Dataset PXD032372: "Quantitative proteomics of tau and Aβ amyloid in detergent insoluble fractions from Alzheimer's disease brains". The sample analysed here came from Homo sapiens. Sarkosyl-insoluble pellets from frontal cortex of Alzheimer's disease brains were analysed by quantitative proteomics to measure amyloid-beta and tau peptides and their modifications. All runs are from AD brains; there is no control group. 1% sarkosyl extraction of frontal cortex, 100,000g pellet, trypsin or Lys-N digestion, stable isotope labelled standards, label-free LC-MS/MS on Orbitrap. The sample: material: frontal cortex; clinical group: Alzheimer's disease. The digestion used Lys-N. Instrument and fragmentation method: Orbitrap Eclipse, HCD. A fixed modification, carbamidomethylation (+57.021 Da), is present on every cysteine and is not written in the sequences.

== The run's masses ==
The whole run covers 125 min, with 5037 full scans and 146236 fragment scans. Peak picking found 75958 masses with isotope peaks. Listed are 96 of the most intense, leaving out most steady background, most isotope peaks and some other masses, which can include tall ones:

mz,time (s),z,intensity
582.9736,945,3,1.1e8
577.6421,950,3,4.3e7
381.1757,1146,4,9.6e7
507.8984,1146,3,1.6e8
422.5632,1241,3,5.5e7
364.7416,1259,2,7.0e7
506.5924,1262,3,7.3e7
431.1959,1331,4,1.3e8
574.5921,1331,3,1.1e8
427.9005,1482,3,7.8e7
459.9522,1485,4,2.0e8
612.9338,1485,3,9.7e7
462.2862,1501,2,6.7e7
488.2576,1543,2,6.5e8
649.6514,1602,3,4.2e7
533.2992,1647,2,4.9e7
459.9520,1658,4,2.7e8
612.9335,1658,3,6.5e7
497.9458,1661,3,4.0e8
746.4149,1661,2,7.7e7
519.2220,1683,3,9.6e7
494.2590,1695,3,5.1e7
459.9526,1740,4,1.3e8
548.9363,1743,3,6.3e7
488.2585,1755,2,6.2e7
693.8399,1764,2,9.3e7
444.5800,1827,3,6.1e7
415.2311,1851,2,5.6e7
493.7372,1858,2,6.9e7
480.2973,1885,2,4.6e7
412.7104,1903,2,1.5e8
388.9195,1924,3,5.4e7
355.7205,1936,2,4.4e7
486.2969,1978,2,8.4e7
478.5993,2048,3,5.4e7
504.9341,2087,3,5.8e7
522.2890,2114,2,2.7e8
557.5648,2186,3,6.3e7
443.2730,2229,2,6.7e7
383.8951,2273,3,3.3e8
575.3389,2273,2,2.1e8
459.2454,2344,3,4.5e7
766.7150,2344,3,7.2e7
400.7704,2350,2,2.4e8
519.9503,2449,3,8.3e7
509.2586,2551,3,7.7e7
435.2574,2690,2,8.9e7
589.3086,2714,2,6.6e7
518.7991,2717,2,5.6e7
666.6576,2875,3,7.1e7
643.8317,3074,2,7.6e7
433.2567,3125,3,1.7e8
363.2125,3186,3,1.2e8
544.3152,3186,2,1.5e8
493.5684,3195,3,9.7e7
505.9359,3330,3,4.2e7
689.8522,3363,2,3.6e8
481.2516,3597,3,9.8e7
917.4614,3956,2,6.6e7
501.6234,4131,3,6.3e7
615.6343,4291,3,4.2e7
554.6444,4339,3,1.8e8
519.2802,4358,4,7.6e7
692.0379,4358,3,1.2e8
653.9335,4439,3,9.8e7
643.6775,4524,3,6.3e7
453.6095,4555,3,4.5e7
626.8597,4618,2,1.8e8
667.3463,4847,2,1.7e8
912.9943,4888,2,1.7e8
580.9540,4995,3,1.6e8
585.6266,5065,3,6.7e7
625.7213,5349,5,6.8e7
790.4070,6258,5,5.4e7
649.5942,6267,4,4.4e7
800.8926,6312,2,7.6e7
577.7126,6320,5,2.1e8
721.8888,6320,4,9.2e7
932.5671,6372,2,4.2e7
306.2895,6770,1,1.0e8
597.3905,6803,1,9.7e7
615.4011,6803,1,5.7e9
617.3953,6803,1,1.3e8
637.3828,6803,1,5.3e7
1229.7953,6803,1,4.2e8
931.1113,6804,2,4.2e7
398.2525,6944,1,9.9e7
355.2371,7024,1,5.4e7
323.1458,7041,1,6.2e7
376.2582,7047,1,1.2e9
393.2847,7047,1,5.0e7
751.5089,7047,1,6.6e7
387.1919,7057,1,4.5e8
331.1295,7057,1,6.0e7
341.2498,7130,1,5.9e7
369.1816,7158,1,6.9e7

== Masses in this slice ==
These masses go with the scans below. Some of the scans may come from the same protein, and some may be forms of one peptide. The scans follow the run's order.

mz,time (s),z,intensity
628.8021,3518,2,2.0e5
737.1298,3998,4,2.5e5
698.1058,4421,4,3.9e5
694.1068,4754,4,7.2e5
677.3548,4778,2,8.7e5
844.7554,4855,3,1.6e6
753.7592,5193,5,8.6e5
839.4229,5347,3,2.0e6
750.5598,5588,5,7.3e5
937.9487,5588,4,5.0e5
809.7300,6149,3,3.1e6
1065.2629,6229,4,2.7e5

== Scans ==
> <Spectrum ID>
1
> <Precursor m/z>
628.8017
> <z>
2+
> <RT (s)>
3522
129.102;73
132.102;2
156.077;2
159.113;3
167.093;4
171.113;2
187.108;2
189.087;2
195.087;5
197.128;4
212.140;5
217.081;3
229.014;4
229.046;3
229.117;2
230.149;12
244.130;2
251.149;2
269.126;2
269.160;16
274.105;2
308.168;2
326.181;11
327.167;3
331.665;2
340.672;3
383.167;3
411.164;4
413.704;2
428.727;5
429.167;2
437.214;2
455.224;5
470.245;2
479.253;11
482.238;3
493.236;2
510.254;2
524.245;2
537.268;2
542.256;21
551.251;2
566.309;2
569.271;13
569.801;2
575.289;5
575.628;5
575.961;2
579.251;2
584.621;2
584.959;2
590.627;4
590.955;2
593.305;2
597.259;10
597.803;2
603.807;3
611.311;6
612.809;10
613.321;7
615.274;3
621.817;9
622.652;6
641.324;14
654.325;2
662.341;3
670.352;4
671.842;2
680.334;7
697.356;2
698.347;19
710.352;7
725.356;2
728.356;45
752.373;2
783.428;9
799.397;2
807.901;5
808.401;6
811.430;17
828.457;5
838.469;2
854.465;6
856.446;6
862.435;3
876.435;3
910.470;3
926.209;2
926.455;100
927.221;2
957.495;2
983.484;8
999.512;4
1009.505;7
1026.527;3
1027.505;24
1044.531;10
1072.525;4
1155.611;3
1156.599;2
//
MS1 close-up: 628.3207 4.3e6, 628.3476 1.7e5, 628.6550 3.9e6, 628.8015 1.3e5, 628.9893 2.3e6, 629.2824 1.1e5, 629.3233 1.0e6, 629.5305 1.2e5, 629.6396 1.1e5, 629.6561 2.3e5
Annotated peaks: none made
Proposed sequence: none found

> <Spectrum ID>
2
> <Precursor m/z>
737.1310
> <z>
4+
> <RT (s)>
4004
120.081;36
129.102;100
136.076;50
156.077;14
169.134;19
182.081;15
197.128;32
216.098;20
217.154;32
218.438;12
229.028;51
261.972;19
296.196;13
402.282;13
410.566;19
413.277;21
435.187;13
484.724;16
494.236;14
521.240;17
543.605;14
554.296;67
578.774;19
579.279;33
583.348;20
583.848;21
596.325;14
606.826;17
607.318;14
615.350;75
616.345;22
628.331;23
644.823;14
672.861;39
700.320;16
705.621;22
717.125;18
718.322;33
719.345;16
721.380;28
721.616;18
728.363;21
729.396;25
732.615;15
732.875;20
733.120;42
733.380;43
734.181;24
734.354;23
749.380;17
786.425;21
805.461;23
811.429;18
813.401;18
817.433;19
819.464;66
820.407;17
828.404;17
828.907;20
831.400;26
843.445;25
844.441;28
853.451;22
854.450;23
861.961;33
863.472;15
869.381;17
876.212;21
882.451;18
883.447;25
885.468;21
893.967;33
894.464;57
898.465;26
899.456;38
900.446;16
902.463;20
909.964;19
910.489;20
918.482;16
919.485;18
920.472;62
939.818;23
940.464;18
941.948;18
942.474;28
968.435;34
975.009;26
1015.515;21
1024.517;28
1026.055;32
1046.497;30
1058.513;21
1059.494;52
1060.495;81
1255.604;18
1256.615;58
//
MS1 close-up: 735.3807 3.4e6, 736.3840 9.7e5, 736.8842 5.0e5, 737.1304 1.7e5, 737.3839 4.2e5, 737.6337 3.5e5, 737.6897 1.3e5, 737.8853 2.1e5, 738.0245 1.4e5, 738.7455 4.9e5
Annotated peaks:
410.57  y10^3
583.35  y10-CH4SO^2
583.85  y10-CH4SO^2 iso1
596.33  y15^3
606.83  y10-NH3^2
615.35  y10^2
672.86  y11^2
700.32  b7-H2O
718.32  b7
729.40  y12^2
732.62  precursor-H2O^4
732.88  precursor-NH3^4
733.12  precursor-NH3^4 iso1
786.43  y13^2
813.40  b8-H2O
831.40  b8
843.45  y14^2
885.47  y15-NH3^2
893.97  y15^2
894.46  y15^2 iso1
939.82  y25^3
1046.50  b10
Proposed sequence: KACADATLSQITNNIDPVGRIQM[Oxidation]RTR (fairly high, 90%)

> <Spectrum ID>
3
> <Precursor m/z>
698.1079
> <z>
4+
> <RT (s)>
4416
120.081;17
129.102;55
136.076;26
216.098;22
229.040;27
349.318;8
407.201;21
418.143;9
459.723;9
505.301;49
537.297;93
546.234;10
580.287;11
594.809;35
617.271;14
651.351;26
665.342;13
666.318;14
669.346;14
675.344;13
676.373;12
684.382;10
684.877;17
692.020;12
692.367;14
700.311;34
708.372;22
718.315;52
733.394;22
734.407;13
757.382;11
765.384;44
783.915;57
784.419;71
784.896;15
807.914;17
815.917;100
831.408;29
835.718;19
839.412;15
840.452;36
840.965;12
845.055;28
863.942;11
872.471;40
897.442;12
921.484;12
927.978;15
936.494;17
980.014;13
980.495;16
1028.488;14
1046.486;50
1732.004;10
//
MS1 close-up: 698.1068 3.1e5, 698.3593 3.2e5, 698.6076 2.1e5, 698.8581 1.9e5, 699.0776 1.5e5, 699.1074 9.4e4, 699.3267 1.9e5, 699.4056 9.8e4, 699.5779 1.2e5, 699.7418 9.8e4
Relative to scan 2, the neutral mass is about 156.09 Da lighter. Recurring here: that scan's b7, b8 and b10. Moved by the same mass, divided by the ion's charge: that scan's y10^2 to 537.30 (y9^2 here), y11^2 to 594.81 (y10^2 here), y12^2 to 651.35 (y11^2 here), y13^2 to 708.37 (y12^2 here), y14^2 to 765.38 (y13^2 here).
Annotated peaks:
216.10  internal SQ
407.20  b8-H2O^2
459.72  b9^2
505.30  y9-CH4SO^2
537.30  y9^2
546.23  b5
580.29  b11^2
594.81  y10^2
617.27  b6
651.35  y11^2
676.37  y12-CH4SO^2
700.31  b7-H2O
708.37  y12^2
718.32  b7
733.39  y13-CH4SO^2
765.38  y13^2
783.92  y14-CH4SO^2
784.42  y14-CH4SO^2 iso1
815.92  y14^2
831.41  b8
863.94  y15-NH3^2
872.47  y15^2
927.98  y16-NH3^2
936.49  y16^2
980.01  y17^2
1028.49  b10-H2O
1046.49  b10
Proposed sequence: KACADATLSQITNNIDPVGRIQM[Oxidation]RT (high, 98%)

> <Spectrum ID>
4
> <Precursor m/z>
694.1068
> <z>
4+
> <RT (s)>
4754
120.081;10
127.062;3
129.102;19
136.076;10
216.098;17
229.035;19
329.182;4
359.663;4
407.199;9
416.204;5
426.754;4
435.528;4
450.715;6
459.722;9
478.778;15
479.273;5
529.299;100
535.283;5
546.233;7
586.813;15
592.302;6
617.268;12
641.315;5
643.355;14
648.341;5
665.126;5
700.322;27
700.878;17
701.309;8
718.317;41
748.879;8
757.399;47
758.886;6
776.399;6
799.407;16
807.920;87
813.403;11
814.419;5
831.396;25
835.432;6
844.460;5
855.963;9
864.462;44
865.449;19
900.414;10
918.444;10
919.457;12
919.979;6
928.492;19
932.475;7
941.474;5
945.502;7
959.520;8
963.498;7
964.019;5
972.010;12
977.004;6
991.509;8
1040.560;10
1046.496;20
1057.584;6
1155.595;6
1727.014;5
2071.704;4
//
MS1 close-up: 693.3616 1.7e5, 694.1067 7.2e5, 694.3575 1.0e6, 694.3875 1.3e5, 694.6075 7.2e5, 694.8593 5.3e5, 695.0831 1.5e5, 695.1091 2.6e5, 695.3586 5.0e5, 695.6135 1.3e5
Against scan 3, the neutral mass is about 16.00 Da lighter. The peaks in common include scan 3's b5, b6, b7, b8, b9^2 and b10. Moved by the same mass, divided by the ion's charge: that scan's y9^2 to 529.30, y10^2 to 586.81, y11^2 to 643.36, y13^2 to 757.40, y14^2 to 807.92.
Annotated peaks:
216.10  internal SQ
329.18  internal LSQ
359.66  b7^2
407.20  y3
416.20  b8^2
450.72  b9-H2O^2
459.72  b9^2
529.30  y9^2
546.23  b5
586.81  y10^2
617.27  b6
643.36  y11^2
648.34  y5
718.32  b7
748.88  y13-NH3^2
757.40  y13^2
799.41  y14-NH3^2
807.92  y14^2
813.40  b8-H2O
831.40  b8
864.46  y15^2
900.41  b9-H2O
918.44  b9
919.98  y16-NH3^2
928.49  y16^2
963.50  y17-NH3^2
972.01  y17^2
1040.56  y9-NH3
1046.50  b10
1057.58  y9
1155.60  y10-NH3
Proposed sequence: KACADATLSQITNNIDPVGRIQMRT (high, 99%)

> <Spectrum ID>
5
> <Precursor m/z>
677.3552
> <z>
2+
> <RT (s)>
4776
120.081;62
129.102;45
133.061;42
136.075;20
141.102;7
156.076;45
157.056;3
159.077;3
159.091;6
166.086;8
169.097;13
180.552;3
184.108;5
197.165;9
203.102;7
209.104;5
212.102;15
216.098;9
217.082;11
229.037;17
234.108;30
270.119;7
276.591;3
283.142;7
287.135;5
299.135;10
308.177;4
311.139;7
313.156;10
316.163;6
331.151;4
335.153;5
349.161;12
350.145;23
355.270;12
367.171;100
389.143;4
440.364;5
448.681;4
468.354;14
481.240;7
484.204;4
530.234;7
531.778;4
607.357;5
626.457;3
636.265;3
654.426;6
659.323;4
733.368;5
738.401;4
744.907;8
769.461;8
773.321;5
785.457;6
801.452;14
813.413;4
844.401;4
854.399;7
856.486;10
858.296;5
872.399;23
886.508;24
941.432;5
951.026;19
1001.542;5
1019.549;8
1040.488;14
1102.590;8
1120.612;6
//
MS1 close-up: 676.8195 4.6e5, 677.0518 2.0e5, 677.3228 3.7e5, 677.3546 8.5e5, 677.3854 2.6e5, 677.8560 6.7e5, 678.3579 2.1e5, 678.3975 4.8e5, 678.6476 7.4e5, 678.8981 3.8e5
Annotated peaks:
133.06  y1
136.08  imm. Y
159.09  imm. W
216.10  y2-H2O
217.08  y2-NH3
234.11  y2
335.15  y3
355.27  b3
389.14  internal WDS
468.35  b4
654.43  b5
769.46  b6
856.49  b7
1001.54  b8-H2O
1019.55  b8
1102.59  b9-H2O
1120.61  b9
Proposed sequence: KLIIWDSYTTN (high, 99%)

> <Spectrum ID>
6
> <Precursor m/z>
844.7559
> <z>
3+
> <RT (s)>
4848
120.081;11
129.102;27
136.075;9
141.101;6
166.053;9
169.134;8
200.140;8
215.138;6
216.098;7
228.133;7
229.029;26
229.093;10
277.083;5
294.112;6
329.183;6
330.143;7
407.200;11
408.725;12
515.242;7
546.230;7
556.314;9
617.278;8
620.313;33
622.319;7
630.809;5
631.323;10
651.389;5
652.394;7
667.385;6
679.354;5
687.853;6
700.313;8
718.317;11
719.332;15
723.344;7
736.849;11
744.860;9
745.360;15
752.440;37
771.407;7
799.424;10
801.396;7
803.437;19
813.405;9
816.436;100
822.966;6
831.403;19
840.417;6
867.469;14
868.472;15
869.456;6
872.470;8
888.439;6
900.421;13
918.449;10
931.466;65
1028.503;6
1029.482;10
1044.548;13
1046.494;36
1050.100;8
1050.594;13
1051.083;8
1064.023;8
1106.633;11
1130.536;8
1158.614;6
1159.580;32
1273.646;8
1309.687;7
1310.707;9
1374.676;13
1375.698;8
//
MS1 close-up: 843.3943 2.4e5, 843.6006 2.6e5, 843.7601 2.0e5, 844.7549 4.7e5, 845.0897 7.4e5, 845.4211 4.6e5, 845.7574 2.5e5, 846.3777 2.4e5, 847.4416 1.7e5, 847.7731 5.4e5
Compared with scan 3, the neutral mass is about 257.16 Da lighter. Recurring here: scan 3's b5, b6, b7, b8 and b10. Moved by the same mass, divided by the ion's charge: that scan's y9^2 to 408.73 (y7^2 here).
Annotated peaks:
166.05  y1
200.14  b2
215.14  internal TL
216.10  internal SQ
228.13  internal NI
229.09  internal NN
277.08  y2-NH3
294.11  y2
329.18  internal LSQ
330.14  internal TNN
407.20  y3
408.73  y7^2
515.24  b10-NH3^2
546.23  b5
617.28  b6
620.31  y5
630.81  b12^2
700.31  b7-H2O
718.32  b7
744.86  b14^2
745.36  b14^2 iso1
752.44  y7-CH4SO
799.42  y7-NH3
801.40  b15^2
813.41  b8-H2O
816.44  y7
831.40  b8
867.47  y8-CH4SO
868.47  y8-CH4SO iso1
900.42  b9-H2O
918.45  b9
931.47  y8
1028.50  b10-H2O
1029.48  b10-NH3
1044.55  y9
1046.49  b10
1158.61  y10
1159.58  b11
1309.69  y12-CH4SO
1374.68  b13
Proposed sequence: KACADATLSQITNNIDPVGRIQM[Oxidation] (high, 99%)

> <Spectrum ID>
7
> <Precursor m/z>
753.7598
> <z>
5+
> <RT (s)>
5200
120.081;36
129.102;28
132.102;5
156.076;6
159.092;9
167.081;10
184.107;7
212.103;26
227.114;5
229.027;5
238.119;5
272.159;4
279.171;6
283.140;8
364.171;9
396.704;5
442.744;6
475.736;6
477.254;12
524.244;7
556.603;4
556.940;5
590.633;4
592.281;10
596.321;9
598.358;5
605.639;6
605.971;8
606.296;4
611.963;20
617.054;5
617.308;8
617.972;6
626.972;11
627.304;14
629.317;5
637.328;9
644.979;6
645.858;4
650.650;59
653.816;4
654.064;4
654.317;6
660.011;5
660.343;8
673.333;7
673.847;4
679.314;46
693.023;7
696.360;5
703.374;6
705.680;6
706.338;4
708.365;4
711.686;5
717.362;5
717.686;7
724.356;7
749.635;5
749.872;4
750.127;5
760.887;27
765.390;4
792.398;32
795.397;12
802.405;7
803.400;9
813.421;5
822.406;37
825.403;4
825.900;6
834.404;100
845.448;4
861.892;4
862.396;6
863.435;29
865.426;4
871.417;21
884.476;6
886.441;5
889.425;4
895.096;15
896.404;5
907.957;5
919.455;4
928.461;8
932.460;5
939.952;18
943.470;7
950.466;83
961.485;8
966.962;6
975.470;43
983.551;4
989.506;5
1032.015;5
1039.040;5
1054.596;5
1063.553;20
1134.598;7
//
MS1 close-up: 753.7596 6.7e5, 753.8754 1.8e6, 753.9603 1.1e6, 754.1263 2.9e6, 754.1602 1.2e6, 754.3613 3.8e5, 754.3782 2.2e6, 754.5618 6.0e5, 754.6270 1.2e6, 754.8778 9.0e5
Annotated peaks:
120.08  imm. F
132.10  y1
159.09  imm. W
279.17  y2
596.32  b12^2
660.01  b19^3
660.34  b19^3 iso1
693.02  b20^3
803.40  b23^3
822.41  b24^3
871.42  b25^3
895.10  b26^3
989.51  b19^2
1039.04  b20^2
Proposed sequence: KADRAGVLAGHDNRVSCLGVTDDGM[Oxidation]AVATGSWDSFL (fairly high, 90%)
Probably co-isolated: KVADALTNAVAHVDDM[Oxidation]PNALSALSDLHAH, 4+, precursor 753.87. Ions: y1 156.08, y2 227.11, y3 364.17, y5 592.28, b6 598.36, y6 679.31, y7 792.40, y8 863.44, y9 950.47, b10 983.55, b11 1054.60, y10 1063.55, y11 1134.60

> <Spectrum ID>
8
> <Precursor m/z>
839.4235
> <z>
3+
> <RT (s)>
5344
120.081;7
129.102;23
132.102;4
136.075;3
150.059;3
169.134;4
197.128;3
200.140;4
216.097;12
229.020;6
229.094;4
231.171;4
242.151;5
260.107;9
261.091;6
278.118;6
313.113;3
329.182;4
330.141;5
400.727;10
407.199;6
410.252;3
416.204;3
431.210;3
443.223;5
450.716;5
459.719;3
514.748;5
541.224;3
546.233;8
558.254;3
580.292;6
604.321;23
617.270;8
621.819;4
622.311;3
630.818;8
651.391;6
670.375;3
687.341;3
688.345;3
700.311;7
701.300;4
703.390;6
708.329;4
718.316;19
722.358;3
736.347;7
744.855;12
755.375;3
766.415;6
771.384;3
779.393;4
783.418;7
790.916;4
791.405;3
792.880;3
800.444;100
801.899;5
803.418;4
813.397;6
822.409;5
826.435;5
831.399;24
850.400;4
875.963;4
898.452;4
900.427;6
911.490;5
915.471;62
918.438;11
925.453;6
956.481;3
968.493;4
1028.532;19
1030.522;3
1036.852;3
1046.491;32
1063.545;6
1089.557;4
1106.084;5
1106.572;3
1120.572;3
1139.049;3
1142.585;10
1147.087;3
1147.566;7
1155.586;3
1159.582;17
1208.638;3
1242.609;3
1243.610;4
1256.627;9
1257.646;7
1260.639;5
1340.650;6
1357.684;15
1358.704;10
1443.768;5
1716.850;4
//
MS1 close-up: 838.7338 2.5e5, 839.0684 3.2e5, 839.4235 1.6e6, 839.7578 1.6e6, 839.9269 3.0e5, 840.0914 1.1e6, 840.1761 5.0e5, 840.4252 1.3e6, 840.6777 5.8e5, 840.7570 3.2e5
Compared with scan 6, the neutral mass is about 16.00 Da lighter. The peaks in common include scan 6's b6, b7, b8, b9, b10, b11, b12^2 and b14^2. Shifted by that mass, divided by the ion's charge: scan 6's y1 to 150.06, y2 to 278.12, y5 to 604.32, y7 to 800.44, y7^2 to 400.73.
Annotated peaks:
150.06  y1
169.13  internal PV-CO
197.13  internal PV
200.14  b2
216.10  internal SQ
229.09  internal NN
242.15  internal QI
260.11  y2-H2O
261.09  y2-NH3
278.12  y2
329.18  internal LSQ
330.14  internal TNN
400.73  y7^2
407.20  b8-H2O^2
410.25  internal PVGR
416.20  b8^2
431.21  b4
443.22  internal ITNN
450.72  b9-H2O^2
459.72  b9^2
514.75  b10-H2O^2
546.23  b5
580.29  b11^2
604.32  y5
617.27  b6
621.82  b12-H2O^2
622.31  b12-NH3^2
630.82  b12^2
651.39  internal PVGRIQ
700.31  b7-H2O
701.30  b7-NH3
703.39  y6
718.32  b7
736.35  b14-NH3^2
744.86  b14^2
783.42  y7-NH3
790.92  y14-H2O^2
791.41  y14-NH3^2
792.88  b15-NH3^2
800.44  y7
813.40  b8-H2O
831.40  b8
850.40  b16-NH3^2
898.45  y8-NH3
900.43  b9-H2O
915.47  y8
918.44  b9
1046.49  b10
1063.55  b20^2
1142.59  y10
1159.58  b11
1242.61  b12-H2O
1243.61  b12-NH3
1256.63  y11
1260.64  b12
1340.65  y12-NH3
1357.68  y12
1716.85  b16
Proposed sequence: KACADATLSQITNNIDPVGRIQM (high, 99%)

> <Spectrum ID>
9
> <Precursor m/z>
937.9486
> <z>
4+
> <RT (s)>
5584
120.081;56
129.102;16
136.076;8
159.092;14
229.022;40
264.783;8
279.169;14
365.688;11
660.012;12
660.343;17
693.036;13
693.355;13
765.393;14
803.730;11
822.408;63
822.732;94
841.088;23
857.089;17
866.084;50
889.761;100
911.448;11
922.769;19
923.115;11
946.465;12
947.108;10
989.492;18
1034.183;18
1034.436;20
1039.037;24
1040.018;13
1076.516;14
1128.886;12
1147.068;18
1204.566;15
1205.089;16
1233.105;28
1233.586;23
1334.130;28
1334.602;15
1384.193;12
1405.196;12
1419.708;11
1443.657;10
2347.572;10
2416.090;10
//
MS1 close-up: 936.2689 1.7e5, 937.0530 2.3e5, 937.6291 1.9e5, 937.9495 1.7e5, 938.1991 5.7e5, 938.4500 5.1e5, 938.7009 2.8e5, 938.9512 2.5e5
Relative to scan 7, this peptide measures about 16.00 Da lighter. Shared peaks include that scan's b19^2, b19^3, b20^2, b20^3, b24^3 and y2. Moved by the same mass, divided by the ion's charge: scan 7's b25^3 to 866.08, b26^3 to 889.76.
Annotated peaks:
120.08  imm. F
159.09  imm. W
279.17  y2
660.01  b19^3
660.34  b19^3 iso1
693.04  b20^3
822.41  b24^3
866.08  b25^3
889.76  b26^3
922.77  b27^3
946.47  b28^3
989.49  b19^2
1039.04  b20^2
1147.07  b22^2
1233.11  b24^2
1334.13  b26^2
Proposed sequence: KADRAGVLAGHDNRVSCLGVTDDGMAVATGSWDSFL (fairly high, 90%)

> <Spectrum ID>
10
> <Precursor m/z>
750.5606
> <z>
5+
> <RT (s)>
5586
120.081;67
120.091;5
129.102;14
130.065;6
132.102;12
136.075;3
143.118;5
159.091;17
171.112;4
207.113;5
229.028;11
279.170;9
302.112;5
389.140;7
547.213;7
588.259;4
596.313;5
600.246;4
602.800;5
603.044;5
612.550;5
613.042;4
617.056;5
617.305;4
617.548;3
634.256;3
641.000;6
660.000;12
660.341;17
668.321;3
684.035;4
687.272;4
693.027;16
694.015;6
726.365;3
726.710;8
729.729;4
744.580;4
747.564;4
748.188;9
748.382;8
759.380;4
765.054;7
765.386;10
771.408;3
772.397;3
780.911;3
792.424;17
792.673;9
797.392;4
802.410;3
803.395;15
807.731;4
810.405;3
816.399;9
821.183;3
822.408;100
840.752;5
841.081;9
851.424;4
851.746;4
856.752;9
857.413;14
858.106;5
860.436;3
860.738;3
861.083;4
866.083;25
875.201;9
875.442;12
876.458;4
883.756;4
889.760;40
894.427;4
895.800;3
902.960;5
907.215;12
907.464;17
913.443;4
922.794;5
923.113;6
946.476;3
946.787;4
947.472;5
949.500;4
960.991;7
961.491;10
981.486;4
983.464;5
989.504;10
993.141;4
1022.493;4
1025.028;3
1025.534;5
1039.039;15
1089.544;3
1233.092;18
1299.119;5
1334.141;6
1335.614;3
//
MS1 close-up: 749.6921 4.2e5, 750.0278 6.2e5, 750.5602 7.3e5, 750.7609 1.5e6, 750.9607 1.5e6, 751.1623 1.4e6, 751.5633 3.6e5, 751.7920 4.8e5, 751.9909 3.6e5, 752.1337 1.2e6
The same neutral mass as scan 9, at another charge and at about the same time. The peaks in common include that scan's b20^3, b24^2, b24^3, b25^3, b26^2, b26^3, b28^3 and y2.
Annotated peaks:
120.08  imm. F
132.10  y1
143.12  internal LG-CO
159.09  imm. W
171.11  internal LG
279.17  y2
302.11  internal WD
596.31  b12^2
641.00  b18^3
660.00  b19^3
693.03  b20^3
726.71  b21^3
765.05  b22^3
765.39  b22^3 iso1
772.40  b15-NH3^2
780.91  b15^2
803.40  b23^3
822.41  b24^3
866.08  b25^3
889.76  b26^3
922.79  b27^3
946.48  b28^3
960.99  b18^2
961.49  b18^2 iso1
989.50  b19^2
1039.04  b20^2
1233.09  b24^2
1334.14  b26^2
Proposed sequence: KADRAGVLAGHDNRVSCLGVTDDGMAVATGSWDSFL (fairly high, 90%)

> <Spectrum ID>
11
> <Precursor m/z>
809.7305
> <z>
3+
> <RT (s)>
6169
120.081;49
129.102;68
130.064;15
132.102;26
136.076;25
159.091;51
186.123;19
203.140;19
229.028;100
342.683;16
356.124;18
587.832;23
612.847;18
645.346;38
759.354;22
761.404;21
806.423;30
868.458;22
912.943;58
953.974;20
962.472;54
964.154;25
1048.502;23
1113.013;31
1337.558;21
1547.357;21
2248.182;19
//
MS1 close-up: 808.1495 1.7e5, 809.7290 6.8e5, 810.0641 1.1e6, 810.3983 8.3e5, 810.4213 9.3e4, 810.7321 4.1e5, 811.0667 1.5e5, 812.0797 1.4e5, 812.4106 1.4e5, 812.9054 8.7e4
Annotated peaks:
120.08  imm. F
132.10  y1
136.08  imm. Y
159.09  imm. W
203.14  y2
587.83  b11^2
645.35  b12^2
912.94  b16^2
962.47  b17^2
1113.01  b19^2
Proposed sequence: KSGRLLLAGYDDFNCNVWDAL (fairly high, 90%)

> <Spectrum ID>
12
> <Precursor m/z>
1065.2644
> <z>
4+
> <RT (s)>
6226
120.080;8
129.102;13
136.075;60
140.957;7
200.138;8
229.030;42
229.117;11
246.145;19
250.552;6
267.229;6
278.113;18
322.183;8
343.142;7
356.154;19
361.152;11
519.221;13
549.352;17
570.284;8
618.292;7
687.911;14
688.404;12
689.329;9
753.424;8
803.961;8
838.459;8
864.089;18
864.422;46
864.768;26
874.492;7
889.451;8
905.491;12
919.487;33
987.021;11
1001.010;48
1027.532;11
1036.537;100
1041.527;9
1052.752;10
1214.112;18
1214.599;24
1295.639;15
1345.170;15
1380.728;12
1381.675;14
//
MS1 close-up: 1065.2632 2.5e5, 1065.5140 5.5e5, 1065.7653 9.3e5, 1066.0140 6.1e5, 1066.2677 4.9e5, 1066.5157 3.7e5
Annotated peaks:
136.08  imm. Y
229.12  y2-NH3
246.15  y2
278.11  internal NY
343.14  internal SSW-H2O
356.15  internal PSGN
361.15  internal SSW
519.22  internal PSGNY
549.35  b5
618.29  internal PSGNYV
687.91  b12^2
753.42  b13^2
803.96  b14^2
864.09  b23^3
864.42  y7-H2O
919.49  b16^2
1001.01  b17^2
1027.53  b18-H2O^2
1036.54  b18^2
1214.11  b22^2
1295.64  b23^2
1345.17  b24^2
Proposed sequence: KVHAIPLRSSWVMTCAYAPSGNYVACGGLDNICSIYNL (fairly high, 90%)

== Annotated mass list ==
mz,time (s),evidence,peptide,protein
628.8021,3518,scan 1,unknown,-
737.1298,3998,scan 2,KACADATLSQITNNIDPVGRIQM[Oxidation]RTR,GNB1
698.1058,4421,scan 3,KACADATLSQITNNIDPVGRIQM[Oxidation]RT,GNB1
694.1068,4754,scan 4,KACADATLSQITNNIDPVGRIQMRT,GNB1
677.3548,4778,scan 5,KLIIWDSYTTN,GNB1 (or a close relative)
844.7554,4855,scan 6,KACADATLSQITNNIDPVGRIQM[Oxidation],GNB1
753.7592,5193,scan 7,KADRAGVLAGHDNRVSCLGVTDDGM[Oxidation]AVATGSWDSFL,GNB1
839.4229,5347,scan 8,KACADATLSQITNNIDPVGRIQM,GNB1
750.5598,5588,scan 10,KADRAGVLAGHDNRVSCLGVTDDGMAVATGSWDSFL,GNB1
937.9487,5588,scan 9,KADRAGVLAGHDNRVSCLGVTDDGMAVATGSWDSFL,GNB1
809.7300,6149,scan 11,KSGRLLLAGYDDFNCNVWDAL,GNB1
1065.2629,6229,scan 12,KVHAIPLRSSWVMTCAYAPSGNYVACGGLDNICSIYNL,GNB1

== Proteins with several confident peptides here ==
- Scans 2, 3, 4, 5, 6, 7, 8, 9, 10, 11 and 12: 7 peptides of Guanine nucleotide-binding protein G(I)/G(S)/G(T) subunit beta-1 (GNB1, P62873). These scans cover residues 23-48, 78-126 and 280-336 of its 340 residues. 1 of the peptides could also come from a close relative.